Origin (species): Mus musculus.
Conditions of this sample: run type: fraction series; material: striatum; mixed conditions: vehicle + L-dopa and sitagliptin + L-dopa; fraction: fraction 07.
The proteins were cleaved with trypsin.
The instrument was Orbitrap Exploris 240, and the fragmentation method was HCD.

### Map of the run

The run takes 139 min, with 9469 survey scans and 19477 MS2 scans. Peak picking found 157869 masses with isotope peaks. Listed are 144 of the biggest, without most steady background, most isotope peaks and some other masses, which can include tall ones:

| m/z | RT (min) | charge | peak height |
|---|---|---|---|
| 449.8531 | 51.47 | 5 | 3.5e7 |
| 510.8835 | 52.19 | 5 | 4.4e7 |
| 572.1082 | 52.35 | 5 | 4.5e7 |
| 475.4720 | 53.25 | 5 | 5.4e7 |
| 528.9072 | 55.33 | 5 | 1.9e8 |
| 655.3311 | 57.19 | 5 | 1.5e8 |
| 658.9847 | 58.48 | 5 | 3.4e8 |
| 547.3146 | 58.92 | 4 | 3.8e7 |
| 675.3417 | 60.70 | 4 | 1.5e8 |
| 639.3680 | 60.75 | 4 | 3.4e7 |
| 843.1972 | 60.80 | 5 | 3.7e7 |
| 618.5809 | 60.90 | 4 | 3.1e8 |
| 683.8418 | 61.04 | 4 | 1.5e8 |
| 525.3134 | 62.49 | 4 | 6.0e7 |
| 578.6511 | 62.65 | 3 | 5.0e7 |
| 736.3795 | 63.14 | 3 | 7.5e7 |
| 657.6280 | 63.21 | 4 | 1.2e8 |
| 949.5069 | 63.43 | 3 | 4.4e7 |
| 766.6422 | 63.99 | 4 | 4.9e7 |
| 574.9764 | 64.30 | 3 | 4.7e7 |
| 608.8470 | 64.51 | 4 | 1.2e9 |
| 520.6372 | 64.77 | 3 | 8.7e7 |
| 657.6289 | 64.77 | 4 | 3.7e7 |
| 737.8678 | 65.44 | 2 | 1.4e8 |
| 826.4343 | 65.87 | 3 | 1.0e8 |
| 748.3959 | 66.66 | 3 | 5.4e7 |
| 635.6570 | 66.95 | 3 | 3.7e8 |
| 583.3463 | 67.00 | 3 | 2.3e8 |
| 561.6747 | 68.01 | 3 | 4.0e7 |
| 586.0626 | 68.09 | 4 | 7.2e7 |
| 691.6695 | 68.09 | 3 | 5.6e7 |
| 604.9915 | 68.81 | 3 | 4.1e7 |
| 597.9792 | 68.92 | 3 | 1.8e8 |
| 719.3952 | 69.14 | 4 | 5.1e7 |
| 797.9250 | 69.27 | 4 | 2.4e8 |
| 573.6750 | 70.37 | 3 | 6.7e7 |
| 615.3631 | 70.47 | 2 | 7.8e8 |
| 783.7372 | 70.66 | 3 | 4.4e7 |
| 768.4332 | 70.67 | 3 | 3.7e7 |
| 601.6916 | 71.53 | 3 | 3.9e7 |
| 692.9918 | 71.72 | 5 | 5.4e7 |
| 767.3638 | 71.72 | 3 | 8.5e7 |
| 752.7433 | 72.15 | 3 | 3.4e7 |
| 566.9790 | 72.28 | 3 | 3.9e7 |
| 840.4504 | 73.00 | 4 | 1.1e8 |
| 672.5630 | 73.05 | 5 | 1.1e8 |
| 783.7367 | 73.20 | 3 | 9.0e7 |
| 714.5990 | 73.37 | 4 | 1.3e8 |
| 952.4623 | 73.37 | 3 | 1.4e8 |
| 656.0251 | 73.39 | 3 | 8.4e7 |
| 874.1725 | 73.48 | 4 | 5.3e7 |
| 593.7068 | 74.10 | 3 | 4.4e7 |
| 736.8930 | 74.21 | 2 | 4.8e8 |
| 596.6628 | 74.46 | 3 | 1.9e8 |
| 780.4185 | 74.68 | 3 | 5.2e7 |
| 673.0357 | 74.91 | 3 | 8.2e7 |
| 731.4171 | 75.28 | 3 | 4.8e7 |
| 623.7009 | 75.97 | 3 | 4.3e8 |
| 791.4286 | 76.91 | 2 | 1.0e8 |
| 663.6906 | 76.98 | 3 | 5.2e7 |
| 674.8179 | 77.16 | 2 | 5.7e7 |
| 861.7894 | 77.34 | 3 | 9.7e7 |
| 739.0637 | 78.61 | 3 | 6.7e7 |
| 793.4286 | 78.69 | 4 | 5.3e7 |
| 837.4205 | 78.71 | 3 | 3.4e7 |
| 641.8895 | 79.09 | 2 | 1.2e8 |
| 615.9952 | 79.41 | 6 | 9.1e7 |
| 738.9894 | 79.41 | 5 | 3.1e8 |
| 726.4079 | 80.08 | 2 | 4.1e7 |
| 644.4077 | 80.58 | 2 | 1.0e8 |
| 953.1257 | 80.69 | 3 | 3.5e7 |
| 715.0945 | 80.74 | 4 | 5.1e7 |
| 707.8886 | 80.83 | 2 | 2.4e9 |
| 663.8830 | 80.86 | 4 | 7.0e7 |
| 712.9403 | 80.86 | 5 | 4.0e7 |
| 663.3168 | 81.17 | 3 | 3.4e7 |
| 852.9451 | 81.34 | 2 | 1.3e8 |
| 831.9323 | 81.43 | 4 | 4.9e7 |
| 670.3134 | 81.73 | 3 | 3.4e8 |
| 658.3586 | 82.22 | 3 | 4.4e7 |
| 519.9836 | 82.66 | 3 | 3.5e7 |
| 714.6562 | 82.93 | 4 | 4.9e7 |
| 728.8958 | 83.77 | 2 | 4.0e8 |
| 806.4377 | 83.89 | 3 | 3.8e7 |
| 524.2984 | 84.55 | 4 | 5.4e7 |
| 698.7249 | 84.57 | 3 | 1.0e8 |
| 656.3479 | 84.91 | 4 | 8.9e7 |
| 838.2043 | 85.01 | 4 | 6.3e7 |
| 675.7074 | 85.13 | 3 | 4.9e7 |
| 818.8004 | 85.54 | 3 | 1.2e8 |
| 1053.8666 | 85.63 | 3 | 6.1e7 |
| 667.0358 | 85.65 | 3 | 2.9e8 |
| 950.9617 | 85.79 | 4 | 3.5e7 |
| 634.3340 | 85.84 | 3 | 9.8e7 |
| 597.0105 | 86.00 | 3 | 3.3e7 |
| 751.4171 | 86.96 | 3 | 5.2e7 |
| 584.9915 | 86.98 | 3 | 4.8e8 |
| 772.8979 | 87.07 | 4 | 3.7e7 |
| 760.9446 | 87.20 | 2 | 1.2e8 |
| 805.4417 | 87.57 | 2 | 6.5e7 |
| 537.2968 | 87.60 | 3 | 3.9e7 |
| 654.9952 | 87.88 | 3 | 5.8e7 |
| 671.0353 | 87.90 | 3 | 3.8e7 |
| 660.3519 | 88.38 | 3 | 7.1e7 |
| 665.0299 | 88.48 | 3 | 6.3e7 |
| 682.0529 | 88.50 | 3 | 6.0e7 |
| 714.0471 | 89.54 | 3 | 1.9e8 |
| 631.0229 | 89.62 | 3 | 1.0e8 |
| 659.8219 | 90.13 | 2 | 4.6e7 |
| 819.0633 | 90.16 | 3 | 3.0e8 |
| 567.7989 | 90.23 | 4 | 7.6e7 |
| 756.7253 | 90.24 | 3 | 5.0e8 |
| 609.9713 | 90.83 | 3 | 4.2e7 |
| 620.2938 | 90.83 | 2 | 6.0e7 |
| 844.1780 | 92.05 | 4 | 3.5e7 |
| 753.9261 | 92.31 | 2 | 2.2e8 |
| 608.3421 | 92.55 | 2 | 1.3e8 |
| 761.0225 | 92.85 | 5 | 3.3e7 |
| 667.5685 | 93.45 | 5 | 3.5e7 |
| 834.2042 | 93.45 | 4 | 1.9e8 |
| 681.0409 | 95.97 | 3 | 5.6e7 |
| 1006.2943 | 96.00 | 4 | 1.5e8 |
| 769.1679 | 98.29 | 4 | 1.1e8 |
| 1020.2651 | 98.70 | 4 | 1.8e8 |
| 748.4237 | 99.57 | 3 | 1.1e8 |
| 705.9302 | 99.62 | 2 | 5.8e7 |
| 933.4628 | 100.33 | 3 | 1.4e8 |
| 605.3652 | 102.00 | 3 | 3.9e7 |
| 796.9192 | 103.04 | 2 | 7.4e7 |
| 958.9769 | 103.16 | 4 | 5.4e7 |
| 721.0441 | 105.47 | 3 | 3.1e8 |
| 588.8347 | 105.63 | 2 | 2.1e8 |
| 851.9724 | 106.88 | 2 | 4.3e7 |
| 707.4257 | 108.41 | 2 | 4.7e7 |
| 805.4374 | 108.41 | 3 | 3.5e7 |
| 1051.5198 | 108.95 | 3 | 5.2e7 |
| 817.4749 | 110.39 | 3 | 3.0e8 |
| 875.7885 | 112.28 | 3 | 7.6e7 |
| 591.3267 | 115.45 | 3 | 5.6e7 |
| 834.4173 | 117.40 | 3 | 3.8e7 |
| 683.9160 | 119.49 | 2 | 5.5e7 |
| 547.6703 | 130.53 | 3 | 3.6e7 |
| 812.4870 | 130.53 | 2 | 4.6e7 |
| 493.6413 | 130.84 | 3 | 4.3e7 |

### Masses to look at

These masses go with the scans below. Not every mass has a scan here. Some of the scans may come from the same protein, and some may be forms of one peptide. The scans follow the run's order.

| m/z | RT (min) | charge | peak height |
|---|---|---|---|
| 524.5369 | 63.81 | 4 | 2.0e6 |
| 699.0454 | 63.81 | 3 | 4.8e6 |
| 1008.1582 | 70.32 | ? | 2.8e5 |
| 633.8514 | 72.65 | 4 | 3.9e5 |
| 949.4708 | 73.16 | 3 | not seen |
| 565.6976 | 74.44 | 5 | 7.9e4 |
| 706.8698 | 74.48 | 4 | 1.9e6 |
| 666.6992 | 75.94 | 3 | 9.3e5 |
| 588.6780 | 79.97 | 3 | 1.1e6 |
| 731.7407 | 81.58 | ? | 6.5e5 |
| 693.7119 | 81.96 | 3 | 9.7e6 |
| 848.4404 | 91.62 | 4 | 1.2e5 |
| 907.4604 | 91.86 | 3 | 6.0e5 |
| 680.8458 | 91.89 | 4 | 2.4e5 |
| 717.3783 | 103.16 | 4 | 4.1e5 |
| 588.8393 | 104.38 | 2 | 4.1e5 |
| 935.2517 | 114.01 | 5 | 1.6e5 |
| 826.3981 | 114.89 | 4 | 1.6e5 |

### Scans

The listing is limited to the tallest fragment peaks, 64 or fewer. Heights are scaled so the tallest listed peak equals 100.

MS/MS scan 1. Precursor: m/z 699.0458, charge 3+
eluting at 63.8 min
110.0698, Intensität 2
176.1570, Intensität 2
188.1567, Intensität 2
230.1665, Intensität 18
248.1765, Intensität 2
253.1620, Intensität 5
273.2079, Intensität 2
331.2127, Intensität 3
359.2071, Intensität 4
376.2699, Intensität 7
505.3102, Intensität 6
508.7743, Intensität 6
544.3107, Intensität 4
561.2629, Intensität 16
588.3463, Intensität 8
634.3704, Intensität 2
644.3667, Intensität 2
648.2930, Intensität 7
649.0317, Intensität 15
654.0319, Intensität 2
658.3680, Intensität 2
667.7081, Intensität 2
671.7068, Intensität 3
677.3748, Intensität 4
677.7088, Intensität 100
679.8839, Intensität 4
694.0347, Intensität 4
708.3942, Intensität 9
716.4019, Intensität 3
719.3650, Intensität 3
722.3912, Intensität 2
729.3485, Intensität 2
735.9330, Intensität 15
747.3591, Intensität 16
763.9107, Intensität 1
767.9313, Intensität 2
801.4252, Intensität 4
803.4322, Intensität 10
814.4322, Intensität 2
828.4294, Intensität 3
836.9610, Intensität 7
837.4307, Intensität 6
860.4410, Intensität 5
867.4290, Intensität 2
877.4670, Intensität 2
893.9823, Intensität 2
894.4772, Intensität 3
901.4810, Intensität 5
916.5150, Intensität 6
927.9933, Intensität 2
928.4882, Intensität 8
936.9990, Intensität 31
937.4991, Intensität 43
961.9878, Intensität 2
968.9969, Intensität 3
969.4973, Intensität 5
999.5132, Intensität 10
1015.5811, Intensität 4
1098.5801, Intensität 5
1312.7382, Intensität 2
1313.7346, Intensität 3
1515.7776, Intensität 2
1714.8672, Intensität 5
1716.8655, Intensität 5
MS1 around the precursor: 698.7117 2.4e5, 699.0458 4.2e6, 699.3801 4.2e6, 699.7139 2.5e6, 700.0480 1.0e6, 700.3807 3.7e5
Ion assignments:
376.2699: y1
505.3102: y2
253.1620: y2++
867.4290: y5
767.9313: y11++
359.2071: b1
561.2629: b3
648.2930: b4
747.3591: b5
860.4410: b6
508.7743: b7++
658.3680: b10++
722.3912: b11++
588.3463: y3-CH4SO
716.4019: y4-CH4SO
803.4322: y5-CH4SO
916.5150: y6-CH4SO
1015.5811: y7-CH4SO
735.9330: y11-CH4SO++
729.3485: b5-H2O
999.5132: b7-NH3
1098.5801: b8-NH3
331.2127: a1
719.3650: a5
677.7088: precursor-CH4SO+++
230.1665: cleaved tag
Putative peptide: [+229.1629]-ESDSVLRVLSQM[+15.9949]EK[+229.1629]
Estimated confidence: very strong, 99%

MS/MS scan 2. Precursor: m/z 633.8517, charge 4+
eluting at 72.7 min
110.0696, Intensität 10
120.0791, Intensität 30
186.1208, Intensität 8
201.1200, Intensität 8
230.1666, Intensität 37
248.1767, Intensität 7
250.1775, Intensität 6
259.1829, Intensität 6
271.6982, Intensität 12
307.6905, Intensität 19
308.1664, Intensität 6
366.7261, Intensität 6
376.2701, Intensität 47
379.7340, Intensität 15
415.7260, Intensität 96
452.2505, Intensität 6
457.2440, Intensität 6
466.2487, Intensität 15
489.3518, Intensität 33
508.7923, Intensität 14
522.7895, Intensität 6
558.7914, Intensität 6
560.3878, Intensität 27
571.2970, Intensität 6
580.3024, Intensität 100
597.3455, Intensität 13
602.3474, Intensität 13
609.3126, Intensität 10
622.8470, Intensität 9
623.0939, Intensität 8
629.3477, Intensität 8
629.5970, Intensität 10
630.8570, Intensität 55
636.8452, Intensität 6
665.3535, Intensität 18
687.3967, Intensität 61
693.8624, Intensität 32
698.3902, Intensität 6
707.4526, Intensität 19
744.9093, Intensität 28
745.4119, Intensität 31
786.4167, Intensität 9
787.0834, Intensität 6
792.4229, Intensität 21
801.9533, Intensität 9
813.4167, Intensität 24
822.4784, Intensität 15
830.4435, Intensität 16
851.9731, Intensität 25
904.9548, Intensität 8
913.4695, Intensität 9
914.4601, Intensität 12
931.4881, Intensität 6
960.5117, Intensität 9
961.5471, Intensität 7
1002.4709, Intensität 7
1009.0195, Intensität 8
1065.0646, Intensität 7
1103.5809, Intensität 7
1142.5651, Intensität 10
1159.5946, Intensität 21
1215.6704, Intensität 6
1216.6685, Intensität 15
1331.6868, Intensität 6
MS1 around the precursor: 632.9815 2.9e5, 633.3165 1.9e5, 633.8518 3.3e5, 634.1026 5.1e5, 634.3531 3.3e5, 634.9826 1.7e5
Ion assignments:
376.2701: y1
489.3518: y2
560.3878: y3
707.4526: y4
822.4784: y5
602.3474: y9++
630.8570: y10++
687.3967: y11++
744.9093: y12++
851.9731: y14++
250.1775: b2++
307.6905: b3++
830.4435: b5
415.7260: b5++
931.4881: b6
466.2487: b6++
522.7895: b7++
1159.5946: b8
580.3024: b8++
636.8452: b9++
665.3535: b10++
693.8624: b11++
913.4695: b15++
609.3126: b15+++
961.5471: y6-NH3
597.3455: b3-NH3
698.3902: b4-NH3
813.4167: b5-NH3
914.4601: b6-NH3
457.2440: b6-H2O++
1142.5651: b8-NH3
571.2970: b8-H2O++
904.9548: b15-NH3++
629.3477: precursor-H2O++++
629.5970: precursor-NH3++++
120.0791: immonium F
230.1666: cleaved tag
745.4119: y12++ 13C
Putative peptide: [+229.1629]-LRDTDTLDLGGPARDFALK[+229.1629]
Estimated confidence: very strong, 99%

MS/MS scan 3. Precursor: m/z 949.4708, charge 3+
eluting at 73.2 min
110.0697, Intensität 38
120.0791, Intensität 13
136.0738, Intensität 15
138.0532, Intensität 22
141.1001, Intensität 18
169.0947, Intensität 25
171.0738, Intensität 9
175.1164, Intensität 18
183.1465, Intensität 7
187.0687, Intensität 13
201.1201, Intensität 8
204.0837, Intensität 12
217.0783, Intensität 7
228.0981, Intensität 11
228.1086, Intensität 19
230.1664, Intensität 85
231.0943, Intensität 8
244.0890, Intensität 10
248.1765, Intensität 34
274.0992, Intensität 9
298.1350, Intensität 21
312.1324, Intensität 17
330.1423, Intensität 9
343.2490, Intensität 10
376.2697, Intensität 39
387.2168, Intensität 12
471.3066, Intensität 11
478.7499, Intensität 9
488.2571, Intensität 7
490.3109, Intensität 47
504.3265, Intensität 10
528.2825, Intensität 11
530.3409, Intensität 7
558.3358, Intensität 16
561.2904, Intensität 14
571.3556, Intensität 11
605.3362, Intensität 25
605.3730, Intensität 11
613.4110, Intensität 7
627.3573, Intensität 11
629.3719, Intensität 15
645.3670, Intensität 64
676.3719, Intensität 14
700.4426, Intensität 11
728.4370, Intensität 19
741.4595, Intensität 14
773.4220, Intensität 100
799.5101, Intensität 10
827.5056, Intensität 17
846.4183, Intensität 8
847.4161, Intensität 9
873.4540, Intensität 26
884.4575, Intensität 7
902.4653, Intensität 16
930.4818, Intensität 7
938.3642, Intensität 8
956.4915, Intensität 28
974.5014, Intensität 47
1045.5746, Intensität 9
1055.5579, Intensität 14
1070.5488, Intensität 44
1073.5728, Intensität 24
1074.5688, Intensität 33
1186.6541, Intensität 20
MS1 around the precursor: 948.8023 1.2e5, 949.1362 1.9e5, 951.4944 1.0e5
Ion assignments:
376.2697: y1
490.3109: y2
605.3362: y3
676.3719: y4
773.4220: y5
387.2168: y5++
902.4653: y6
1070.5488: y8
343.2490: b1
471.3066: b2
558.3358: b3
645.3670: b4
873.4540: b6
974.5014: b7
1073.5728: b8
1186.6541: b9
884.4575: y6-H2O
627.3573: b4-H2O
956.4915: b7-H2O
1055.5579: b8-H2O
530.3409: a3
1045.5746: a8
141.1001: PA-CO internal
169.0947: PA internal
187.0687: EG internal
201.1201: TV internal
217.0783: SE internal
244.0890: GEG internal
274.0992: SEG internal
298.1350: EPA internal
312.1324: PMT-H2O internal
330.1423: PMT internal
230.1664: cleaved tag
1074.5688: b8 13C
Putative peptide: [+229.1629]-IQSSPMTVISEGEGEPAEPADNK[+229.1629] isolated at M+2
Estimated confidence: very strong, 99%

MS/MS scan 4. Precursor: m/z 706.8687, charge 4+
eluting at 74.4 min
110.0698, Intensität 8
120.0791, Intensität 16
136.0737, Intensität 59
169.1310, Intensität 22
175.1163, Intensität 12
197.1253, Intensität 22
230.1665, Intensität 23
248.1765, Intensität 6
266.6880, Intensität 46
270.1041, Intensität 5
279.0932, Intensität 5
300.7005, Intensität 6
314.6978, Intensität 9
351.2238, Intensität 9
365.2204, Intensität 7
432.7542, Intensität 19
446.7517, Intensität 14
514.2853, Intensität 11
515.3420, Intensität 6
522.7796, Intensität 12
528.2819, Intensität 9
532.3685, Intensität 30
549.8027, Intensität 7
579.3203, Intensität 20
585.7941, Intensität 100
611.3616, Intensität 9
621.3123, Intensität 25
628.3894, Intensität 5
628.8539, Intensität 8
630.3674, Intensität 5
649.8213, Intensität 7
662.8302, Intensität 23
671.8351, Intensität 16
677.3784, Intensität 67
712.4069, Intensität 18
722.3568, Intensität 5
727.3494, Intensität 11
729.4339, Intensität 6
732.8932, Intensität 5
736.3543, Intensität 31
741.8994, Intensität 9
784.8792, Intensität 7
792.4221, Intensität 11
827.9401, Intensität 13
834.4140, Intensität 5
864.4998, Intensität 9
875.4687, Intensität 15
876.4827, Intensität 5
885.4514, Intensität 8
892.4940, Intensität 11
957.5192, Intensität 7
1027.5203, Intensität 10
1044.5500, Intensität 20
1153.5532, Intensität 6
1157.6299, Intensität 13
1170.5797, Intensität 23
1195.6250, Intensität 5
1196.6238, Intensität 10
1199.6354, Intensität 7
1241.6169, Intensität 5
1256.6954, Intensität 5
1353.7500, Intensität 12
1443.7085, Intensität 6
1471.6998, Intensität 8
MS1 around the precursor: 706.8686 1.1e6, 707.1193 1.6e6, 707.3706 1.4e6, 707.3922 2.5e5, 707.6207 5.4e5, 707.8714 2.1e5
Ion assignments:
175.1163: y1
532.3685: y2
266.6880: y2++
957.5192: y5
1044.5500: y6
522.7796: y6++
1157.6299: y7
579.3203: y7++
1256.6954: y8
628.8539: y8++
1353.7500: y9
677.3784: y9++
741.8994: y10++
792.4221: y11++
827.9401: y12++
885.4514: y13++
628.3894: b3
314.6978: b3++
729.4339: b4
365.2204: b4++
892.4940: b5
446.7517: b5++
528.2819: b6++
1170.5797: b7
585.7941: b7++
1241.6169: b8
621.3123: b8++
671.8351: b9++
1471.6998: b10
736.3543: b10++
784.8792: b11++
834.4140: b12++
515.3420: y2-NH3
630.3674: y3-NH3
1027.5203: y6-NH3
732.8932: y10-H2O++
611.3616: b3-NH3
712.4069: b4-NH3
875.4687: b5-NH3
1153.5532: b7-NH3
662.8302: b9-H2O++
727.3494: b10-H2O++
864.4998: a5
1443.7085: a10
169.1310: PV-CO internal
197.1253: PV internal
279.0932: YN[+0.9840] internal
120.0791: immonium F
136.0737: immonium Y
230.1665: cleaved tag
Putative peptide: [+229.1629]-RLETYYN[+0.9840]ATEPVISFYDK[+229.1629]R
Estimated confidence: very strong, 99%

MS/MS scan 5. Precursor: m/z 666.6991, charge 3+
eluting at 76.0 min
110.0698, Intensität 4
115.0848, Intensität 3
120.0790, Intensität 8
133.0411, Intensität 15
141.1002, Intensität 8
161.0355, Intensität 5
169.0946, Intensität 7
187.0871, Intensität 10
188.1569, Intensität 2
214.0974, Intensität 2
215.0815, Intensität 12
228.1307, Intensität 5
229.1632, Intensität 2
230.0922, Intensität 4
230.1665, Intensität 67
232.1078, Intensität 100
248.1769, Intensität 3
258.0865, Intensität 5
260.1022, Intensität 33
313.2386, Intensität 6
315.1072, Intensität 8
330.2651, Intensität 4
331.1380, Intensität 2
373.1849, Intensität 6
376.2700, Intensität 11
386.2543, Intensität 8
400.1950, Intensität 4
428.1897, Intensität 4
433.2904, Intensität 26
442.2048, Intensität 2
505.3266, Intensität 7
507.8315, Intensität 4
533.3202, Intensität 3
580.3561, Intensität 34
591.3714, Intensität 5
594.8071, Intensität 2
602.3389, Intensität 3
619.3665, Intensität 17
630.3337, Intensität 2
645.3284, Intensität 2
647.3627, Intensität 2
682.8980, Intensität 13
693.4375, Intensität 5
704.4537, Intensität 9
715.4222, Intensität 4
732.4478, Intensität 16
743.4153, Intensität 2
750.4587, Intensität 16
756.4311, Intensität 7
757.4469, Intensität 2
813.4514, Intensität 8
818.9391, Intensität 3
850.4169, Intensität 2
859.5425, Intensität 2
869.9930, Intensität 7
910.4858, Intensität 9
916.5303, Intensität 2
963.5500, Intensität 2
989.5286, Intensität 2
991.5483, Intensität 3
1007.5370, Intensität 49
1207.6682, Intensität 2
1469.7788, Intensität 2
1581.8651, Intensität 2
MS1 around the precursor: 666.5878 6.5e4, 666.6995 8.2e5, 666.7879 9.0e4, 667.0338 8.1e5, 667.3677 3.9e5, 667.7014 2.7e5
Ion assignments:
376.2700: y1
433.2904: y2
580.3561: y3
693.4375: y4
750.4587: y5
910.4858: y6
1007.5370: y7
682.8980: y8++
756.4311: y9++
813.4514: y10++
869.9930: y11++
260.1022: b2
373.1849: b3
991.5483: b6
133.0411: a1
232.1078: a2
963.5500: a6
228.1307: LN internal
230.0922: PC[+57.0215]-CO internal
258.0865: PC[+57.0215] internal
315.1072: PC[+57.0215]G internal
331.1380: C[+57.0215]GL internal
428.1897: PC[+57.0215]GL internal
505.3266: FK[+229.1629] internal
619.3665: NFK[+229.1629] internal
732.4478: LNFK[+229.1629] internal
120.0790: immonium F
230.1665: cleaved tag
Putative peptide: C[+57.0215]VLNFK[+229.1629]PC[+57.0215]GLFGK[+229.1629]
Estimated confidence: very strong, 99%

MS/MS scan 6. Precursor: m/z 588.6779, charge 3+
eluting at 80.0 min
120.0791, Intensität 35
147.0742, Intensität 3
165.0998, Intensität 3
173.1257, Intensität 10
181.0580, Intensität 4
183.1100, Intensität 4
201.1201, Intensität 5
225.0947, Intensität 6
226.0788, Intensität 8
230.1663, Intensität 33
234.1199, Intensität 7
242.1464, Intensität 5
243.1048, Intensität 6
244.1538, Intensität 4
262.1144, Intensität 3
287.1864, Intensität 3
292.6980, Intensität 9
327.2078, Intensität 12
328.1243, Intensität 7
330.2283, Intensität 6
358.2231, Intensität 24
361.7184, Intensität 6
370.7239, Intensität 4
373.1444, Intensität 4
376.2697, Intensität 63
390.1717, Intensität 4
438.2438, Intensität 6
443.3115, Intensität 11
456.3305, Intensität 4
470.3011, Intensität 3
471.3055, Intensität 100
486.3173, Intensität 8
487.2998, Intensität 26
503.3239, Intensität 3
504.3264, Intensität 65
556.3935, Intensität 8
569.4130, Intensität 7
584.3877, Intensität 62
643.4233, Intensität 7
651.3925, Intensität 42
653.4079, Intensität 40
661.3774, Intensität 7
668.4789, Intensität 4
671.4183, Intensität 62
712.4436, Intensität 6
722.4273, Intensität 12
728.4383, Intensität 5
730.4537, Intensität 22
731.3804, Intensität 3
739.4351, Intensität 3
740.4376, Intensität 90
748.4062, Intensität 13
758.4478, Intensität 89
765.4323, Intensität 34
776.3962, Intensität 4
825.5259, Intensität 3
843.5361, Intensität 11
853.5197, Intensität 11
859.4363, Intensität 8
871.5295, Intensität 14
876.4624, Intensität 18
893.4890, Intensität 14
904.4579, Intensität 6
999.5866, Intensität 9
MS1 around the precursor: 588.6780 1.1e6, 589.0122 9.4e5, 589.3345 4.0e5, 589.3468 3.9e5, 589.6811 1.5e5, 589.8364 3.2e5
Ion assignments:
376.2697: y1
504.3264: y2
651.3925: y3
765.4323: y4
893.4890: y5
287.1864: b1
358.2231: b2
471.3055: b3
584.3877: b4
671.4183: b5
758.4478: b6
871.5295: b7
999.5866: b8
486.3173: y2-H2O
487.2998: y2-NH3
244.1538: y2-NH3++
748.4062: y4-NH3
876.4624: y5-NH3
653.4079: b5-H2O
740.4376: b6-H2O
853.5197: b7-H2O
330.2283: a2
443.3115: a3
556.3935: a4
643.4233: a5
730.4537: a6
843.5361: a7
173.1257: LS-CO internal
183.1100: LS-H2O internal
201.1201: LS internal
234.1199: NF-CO internal
242.1464: IQ internal
243.1048: QN internal
262.1144: NF internal
390.1717: QNF internal
120.0791: immonium F
230.1663: cleaved tag
Putative peptide: [+229.1629]-GALLSSIQNFQK[+229.1629]
Estimated confidence: very strong, 99%

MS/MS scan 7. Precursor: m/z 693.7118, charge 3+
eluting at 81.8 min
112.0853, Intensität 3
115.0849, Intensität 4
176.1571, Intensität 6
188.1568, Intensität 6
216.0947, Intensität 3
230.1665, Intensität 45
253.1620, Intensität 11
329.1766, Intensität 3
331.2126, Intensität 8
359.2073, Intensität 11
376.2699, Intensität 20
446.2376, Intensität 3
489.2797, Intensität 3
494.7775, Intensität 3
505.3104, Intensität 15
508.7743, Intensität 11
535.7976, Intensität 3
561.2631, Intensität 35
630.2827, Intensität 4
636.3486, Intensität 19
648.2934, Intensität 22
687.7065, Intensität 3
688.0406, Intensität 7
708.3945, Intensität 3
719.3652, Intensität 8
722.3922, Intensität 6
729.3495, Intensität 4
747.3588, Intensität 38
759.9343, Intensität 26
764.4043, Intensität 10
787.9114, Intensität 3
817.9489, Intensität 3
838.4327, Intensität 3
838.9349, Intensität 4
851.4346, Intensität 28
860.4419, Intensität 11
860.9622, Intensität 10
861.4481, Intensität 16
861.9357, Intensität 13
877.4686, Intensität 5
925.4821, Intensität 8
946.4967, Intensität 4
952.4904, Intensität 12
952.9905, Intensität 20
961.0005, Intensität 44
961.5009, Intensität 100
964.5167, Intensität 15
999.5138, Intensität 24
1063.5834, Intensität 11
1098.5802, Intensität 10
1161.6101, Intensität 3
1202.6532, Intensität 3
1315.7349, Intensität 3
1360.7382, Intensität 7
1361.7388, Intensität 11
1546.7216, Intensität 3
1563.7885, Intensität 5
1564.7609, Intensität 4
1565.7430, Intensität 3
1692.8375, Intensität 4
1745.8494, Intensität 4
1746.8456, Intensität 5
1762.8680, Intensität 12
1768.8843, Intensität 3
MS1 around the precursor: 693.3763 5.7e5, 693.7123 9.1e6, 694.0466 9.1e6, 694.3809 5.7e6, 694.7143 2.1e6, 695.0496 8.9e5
Relative to scan 1, the neutral mass is about 16.00 Da lighter. Shared peaks include scan 1's b4, b5, b6, b7++, b11++, y1, y2 and y2++. Moved by the same mass, divided by the ion's charge: scan 1's y5 to 851.4346, y11++ to 759.9343.
Ion assignments:
376.2699: y1
505.3104: y2
253.1620: y2++
636.3486: y3
764.4043: y4
851.4346: y5
964.5167: y6
1063.5834: y7
759.9343: y11++
860.9622: y13++
359.2073: b1
446.2376: b2
561.2631: b3
648.2934: b4
747.3588: b5
860.4419: b6
508.7743: b7++
722.3922: b11++
787.9114: b12++
1202.6532: y8-NH3
630.2827: b4-H2O
729.3495: b5-H2O
999.5138: b7-NH3
1098.5802: b8-NH3
331.2126: a1
719.3652: a5
687.7065: precursor-H2O+++
688.0406: precursor-NH3+++
216.0947: SQ internal
329.1766: LSQ internal
112.0853: immonium R-NH3
230.1665: cleaved tag
Putative peptide: [+229.1629]-ESDSVLRVLSQMEK[+229.1629]
Estimated confidence: very strong, 99%

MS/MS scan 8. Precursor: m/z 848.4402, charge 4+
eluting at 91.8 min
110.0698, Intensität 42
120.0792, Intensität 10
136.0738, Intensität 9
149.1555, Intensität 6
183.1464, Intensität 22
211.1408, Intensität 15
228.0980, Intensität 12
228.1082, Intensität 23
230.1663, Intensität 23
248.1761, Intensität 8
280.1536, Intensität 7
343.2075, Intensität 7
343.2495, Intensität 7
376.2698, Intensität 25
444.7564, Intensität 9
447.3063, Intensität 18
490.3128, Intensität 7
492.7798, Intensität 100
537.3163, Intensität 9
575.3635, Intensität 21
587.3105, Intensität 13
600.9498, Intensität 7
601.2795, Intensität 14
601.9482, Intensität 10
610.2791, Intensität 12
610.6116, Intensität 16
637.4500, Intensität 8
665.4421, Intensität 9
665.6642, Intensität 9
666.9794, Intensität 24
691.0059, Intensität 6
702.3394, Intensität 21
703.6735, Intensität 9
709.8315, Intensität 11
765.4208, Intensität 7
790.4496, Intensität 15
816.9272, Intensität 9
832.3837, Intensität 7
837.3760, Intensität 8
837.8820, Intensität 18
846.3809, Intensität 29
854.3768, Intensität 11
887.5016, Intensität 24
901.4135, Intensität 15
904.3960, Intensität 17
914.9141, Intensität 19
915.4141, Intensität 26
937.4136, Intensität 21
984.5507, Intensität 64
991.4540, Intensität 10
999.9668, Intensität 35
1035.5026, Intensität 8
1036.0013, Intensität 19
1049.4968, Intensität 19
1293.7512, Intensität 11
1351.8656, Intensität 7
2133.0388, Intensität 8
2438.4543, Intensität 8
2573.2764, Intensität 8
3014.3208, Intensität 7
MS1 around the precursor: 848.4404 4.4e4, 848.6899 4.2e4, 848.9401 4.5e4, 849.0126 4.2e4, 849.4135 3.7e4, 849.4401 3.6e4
Ion assignments:
376.2698: y1
447.3063: y2
575.3635: y3
790.4496: y5
887.5016: y6
984.5507: y7
492.7798: y7++
1293.7512: y10
343.2495: b1
587.3105: b3
702.3394: b4
904.3960: b6
709.8315: b10++
846.3809: b12++
914.9141: b13++
610.2791: b13+++
999.9668: b15++
666.9794: b15+++
1049.4968: b16++
837.3760: b12-H2O++
991.4540: b15-NH3++
183.1464: PI-CO internal
211.1408: PI internal
110.0698: immonium H
230.1663: cleaved tag
610.6116: b13+++ 13C
915.4141: b13++ 13C
Putative peptide: [+229.1629]-IEDDSDMIRNWSHLGVPIVPPSQQAK[+229.1629]
Estimated confidence: very strong, 99%

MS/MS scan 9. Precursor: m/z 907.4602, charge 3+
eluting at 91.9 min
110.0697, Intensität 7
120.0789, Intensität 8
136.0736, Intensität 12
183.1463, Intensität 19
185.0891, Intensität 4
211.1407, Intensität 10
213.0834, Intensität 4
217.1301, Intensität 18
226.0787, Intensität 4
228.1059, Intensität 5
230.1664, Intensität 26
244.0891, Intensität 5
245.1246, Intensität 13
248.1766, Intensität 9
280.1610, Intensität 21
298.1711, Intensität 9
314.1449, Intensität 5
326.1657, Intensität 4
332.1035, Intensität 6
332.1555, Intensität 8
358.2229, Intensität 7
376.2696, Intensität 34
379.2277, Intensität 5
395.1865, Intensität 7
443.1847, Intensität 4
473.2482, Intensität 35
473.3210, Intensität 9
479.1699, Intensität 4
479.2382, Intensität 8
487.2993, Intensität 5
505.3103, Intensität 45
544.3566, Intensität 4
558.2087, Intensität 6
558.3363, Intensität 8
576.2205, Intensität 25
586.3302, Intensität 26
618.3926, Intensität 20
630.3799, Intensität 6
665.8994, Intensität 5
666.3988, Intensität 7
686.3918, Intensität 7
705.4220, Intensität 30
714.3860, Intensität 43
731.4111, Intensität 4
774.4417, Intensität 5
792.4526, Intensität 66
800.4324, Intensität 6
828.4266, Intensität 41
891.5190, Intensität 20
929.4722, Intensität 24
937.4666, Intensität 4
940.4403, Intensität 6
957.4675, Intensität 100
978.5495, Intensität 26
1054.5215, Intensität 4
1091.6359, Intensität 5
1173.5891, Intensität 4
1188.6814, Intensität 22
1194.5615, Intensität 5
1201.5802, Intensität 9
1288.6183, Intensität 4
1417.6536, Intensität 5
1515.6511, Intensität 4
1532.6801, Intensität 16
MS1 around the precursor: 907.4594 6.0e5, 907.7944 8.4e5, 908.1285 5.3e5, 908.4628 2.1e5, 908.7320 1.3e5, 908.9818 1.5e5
Ion assignments:
376.2696: y1
505.3103: y2
618.3926: y3
705.4220: y4
792.4526: y5
891.5190: y6
978.5495: y7
1091.6359: y8
1188.6814: y9
358.2229: b1
473.2482: b2
586.3302: b3
714.3860: b4
828.4266: b5
957.4675: b6
1054.5215: b7
1201.5802: b8
1288.6183: b9
1417.6536: b10
1532.6801: b11
487.2993: y2-H2O
774.4417: y5-H2O
940.4403: b6-NH3
1515.6511: b11-NH3
558.3363: a3
686.3918: a4
800.4324: a5
929.4722: a6
1173.5891: a8
183.1463: PL-CO internal
185.0891: DP-CO internal
211.1407: PL internal
213.0834: DP internal
217.1301: PF-CO internal
226.0787: NE-H2O internal
244.0891: NE internal
245.1246: PF internal
280.1610: PLS-H2O internal
298.1711: PLS internal
314.1449: PFS-H2O internal
326.1657: DPL internal
332.1035: SED internal
332.1555: PFS internal
479.1699: FSED internal
576.2205: PFSED internal
120.0789: immonium F
230.1664: cleaved tag
Putative peptide: [+229.1629]-QDLQNEPFSEDPLSVSSLEK[+229.1629]
Estimated confidence: very strong, 99%

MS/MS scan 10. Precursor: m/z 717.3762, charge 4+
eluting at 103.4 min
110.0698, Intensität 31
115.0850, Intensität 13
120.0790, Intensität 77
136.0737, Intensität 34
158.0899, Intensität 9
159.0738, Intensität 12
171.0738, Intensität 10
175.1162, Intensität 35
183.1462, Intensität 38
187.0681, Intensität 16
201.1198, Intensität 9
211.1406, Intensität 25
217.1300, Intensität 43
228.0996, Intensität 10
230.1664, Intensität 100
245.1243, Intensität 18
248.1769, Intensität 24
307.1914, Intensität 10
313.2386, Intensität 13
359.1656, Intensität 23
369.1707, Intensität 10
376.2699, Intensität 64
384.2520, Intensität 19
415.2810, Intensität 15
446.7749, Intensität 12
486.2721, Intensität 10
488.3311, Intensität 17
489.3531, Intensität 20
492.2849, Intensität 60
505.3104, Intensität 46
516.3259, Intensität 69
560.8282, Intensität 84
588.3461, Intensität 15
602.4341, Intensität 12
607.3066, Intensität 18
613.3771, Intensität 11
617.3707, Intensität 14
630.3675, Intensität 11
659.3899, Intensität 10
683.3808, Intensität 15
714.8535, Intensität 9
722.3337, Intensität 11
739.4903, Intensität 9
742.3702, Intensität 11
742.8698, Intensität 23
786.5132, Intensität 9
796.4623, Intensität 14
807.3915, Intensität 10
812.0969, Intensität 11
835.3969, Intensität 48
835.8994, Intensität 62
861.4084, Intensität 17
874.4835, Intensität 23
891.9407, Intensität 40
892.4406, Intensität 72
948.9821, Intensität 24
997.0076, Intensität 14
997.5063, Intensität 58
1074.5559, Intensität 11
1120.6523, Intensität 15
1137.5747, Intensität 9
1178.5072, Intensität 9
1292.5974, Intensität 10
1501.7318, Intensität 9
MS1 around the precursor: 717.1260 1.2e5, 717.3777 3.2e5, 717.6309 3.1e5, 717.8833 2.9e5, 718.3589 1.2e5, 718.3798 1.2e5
Ion assignments:
175.1162: y1
492.2849: y4
607.3066: y5
722.3337: y6
742.3702: y12++
835.3969: y14++
891.9407: y15++
997.0076: y17++
159.0738: b2
516.3259: b3
613.3771: b4
307.1914: b4++
874.4835: b6
486.2721: b7++
158.0899: y1-NH3
861.4084: y7-NH3
683.3808: b11-H2O++
488.3311: a3
359.1656: PFN internal
120.0790: immonium F
136.0737: immonium Y
230.1664: cleaved tag
835.8994: y14++ 13C
892.4406: y15++ 13C
Putative peptide: TGK[+229.1629]PFNPLLGETYELVRDDLGFR
Estimated confidence: very strong, 99%

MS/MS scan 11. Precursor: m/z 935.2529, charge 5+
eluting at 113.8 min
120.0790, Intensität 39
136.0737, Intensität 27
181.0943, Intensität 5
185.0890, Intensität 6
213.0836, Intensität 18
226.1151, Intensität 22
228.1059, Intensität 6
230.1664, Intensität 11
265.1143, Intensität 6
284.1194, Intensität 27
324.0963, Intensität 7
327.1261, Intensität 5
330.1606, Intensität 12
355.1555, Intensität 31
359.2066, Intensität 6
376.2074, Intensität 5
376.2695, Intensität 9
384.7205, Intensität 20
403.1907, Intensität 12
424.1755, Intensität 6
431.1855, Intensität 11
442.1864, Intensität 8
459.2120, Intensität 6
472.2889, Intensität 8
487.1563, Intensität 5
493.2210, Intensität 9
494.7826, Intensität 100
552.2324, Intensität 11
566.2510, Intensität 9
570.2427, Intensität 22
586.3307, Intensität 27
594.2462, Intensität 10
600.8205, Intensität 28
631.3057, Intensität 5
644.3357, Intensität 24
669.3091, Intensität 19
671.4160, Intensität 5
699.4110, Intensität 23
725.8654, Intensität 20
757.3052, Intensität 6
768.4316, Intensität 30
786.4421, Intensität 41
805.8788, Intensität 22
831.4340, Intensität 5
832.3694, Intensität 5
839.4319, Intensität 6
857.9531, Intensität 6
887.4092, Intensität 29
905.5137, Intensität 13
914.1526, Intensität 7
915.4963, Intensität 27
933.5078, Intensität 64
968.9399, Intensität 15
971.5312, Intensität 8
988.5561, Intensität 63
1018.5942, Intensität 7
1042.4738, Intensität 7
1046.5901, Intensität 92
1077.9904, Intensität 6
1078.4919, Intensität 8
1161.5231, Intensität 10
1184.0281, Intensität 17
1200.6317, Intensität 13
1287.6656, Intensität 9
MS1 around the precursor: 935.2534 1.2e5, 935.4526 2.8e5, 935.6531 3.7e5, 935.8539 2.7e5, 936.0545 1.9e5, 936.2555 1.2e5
Ion assignments:
376.2695: y1
988.5561: y7
494.7826: y7++
1200.6317: y9
600.8205: y9++
1287.6656: y10
644.3357: y10++
725.8654: y11++
805.8788: y12++
887.4092: y13++
968.9399: y14++
1042.4738: y15++
1077.9904: y16++
1184.0281: y18++
359.2066: b1
472.2889: b2
586.3307: b3
699.4110: b4
786.4421: b5
933.5078: b6
1046.5901: b7
971.5312: y7-NH3
768.4316: b5-H2O
915.4963: b6-H2O
671.4160: a4
905.5137: a6
1018.5942: a7
185.0890: SP internal
213.0836: PD internal
226.1151: PQ internal
265.1143: YT internal
284.1194: PDA internal
324.0963: YC[+57.0215] internal
327.1261: YY internal
330.1606: TLD internal
355.1555: PQE internal
431.1855: PDAF internal
442.1864: PQES internal
487.1563: YYC[+57.0215] internal
493.2210: YTLD internal
570.2427: PQESQ internal
594.2462: PDAFY internal
669.3091: PQESQV internal
757.3052: PDAFYY internal
120.0790: immonium F
136.0737: immonium Y
230.1664: cleaved tag
1078.4919: y16++ 13C
Putative peptide: [+229.1629]-EINISFIPQESQVYTLDVPDAFYYC[+57.0215]YSPDPSNASRK[+229.1629]
Estimated confidence: very strong, 99%

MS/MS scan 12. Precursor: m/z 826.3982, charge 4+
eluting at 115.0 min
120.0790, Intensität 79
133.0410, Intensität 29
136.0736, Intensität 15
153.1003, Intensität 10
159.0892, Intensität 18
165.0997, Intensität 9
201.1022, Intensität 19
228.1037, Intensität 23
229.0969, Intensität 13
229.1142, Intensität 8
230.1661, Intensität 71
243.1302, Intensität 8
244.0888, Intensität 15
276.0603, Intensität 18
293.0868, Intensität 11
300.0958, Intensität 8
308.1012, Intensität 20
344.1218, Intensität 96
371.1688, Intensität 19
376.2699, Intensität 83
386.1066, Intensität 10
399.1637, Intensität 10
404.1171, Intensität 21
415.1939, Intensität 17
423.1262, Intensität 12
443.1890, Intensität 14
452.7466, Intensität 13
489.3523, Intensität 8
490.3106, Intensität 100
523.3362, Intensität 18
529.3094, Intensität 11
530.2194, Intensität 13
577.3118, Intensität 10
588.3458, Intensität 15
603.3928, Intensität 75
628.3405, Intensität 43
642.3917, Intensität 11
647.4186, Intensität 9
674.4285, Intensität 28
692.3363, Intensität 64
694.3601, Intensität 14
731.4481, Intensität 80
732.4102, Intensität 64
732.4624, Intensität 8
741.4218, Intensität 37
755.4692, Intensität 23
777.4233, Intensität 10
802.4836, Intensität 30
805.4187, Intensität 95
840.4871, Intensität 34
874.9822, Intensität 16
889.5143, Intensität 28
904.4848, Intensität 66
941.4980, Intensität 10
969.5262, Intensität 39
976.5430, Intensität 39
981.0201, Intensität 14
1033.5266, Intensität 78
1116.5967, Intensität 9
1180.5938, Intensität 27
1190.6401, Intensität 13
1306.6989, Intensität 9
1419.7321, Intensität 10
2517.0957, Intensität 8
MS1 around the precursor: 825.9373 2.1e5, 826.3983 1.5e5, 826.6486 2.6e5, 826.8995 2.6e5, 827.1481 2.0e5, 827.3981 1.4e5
Ion assignments:
376.2699: y1
490.3106: y2
603.3928: y3
674.4285: y4
731.4481: y5
802.4836: y6
889.5143: y7
976.5430: y8
1190.6401: y10
577.3118: b3
692.3363: b4
805.4187: b5
904.4848: b6
1033.5266: b7
1180.5938: b8
529.3094: y9-H2O++
628.3405: b4-CH4SO
741.4218: b5-CH4SO
840.4871: b6-CH4SO
969.5262: b7-CH4SO
1116.5967: b8-CH4SO
777.4233: a5
201.1022: PM-CO internal
229.0969: PM internal
229.1142: DL internal
244.0888: DQ internal
276.0603: C[+57.0215]D internal
308.1012: FC[+57.0215] internal
344.1218: PMD internal
404.1171: C[+57.0215]DQ internal
423.1262: FC[+57.0215]D internal
443.1890: PMDV internal
530.2194: PMDVS internal
120.0790: immonium F
133.0410: immonium C(cam)
230.1661: cleaved tag
Putative peptide: [+229.1629]-M[+15.9949]LSDLVEFC[+57.0215]DQMGLPMDVSSAGALNK[+229.1629]
Estimated confidence: very strong, 99%

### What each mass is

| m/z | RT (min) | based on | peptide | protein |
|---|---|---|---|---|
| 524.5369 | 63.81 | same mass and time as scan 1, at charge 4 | [+229.1629]-ESDSVLRVLSQM[+15.9949]EK[+229.1629] | Got1 |
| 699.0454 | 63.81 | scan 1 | [+229.1629]-ESDSVLRVLSQM[+15.9949]EK[+229.1629] | Got1 |
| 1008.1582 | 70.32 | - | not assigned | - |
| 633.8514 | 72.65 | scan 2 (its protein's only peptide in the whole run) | [+229.1629]-LRDTDTLDLGGPARDFALK[+229.1629] | Dhx16 (rests on one peptide) |
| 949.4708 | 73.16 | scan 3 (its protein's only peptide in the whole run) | [+229.1629]-IQSSPMTVISEGEGEPAEPADNK[+229.1629] isolated at M+2 | Nhsl1 (rests on one peptide) |
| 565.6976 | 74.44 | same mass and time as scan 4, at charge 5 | [+229.1629]-RLETYYN[+0.9840]ATEPVISFYDK[+229.1629]R | Ak1 |
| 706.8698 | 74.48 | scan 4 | [+229.1629]-RLETYYN[+0.9840]ATEPVISFYDK[+229.1629]R | Ak1 |
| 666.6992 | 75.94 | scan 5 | C[+57.0215]VLNFK[+229.1629]PC[+57.0215]GLFGK[+229.1629] | Osbpl1a |
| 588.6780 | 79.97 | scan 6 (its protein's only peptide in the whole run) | [+229.1629]-GALLSSIQNFQK[+229.1629] | Pxk (rests on one peptide) |
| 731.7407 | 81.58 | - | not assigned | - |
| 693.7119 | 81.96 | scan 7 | [+229.1629]-ESDSVLRVLSQMEK[+229.1629] | Got1 |
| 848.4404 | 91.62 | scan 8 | [+229.1629]-IEDDSDMIRNWSHLGVPIVPPSQQAK[+229.1629] | Stxbp3 |
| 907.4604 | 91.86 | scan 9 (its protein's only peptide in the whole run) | [+229.1629]-QDLQNEPFSEDPLSVSSLEK[+229.1629] | Lmtk2 (rests on one peptide) |
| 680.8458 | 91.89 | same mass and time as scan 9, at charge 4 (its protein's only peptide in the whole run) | [+229.1629]-QDLQNEPFSEDPLSVSSLEK[+229.1629] | Lmtk2 (rests on one peptide) |
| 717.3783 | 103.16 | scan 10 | TGK[+229.1629]PFNPLLGETYELVRDDLGFR | Osbpl1a |
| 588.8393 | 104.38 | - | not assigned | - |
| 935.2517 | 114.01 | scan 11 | [+229.1629]-EINISFIPQESQVYTLDVPDAFYYC[+57.0215]YSPDPSNASRK[+229.1629] | Stxbp3 |
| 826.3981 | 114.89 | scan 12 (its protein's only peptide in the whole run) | [+229.1629]-M[+15.9949]LSDLVEFC[+57.0215]DQMGLPMDVSSAGALNK[+229.1629] | Dis3l2 (rests on one peptide) |

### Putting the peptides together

- Scans 5 and 10: 2 peptides of Oxysterol-binding protein-related protein 1 (Osbpl1a, Q91XL9). These scans cover residues 621-643 and 739-751 of its 950 residues.
- Scans 8 and 11: 2 peptides of Syntaxin-binding protein 3 (Stxbp3, Q60770). These scans cover residues 135-170 and 432-457 of its 592 residues.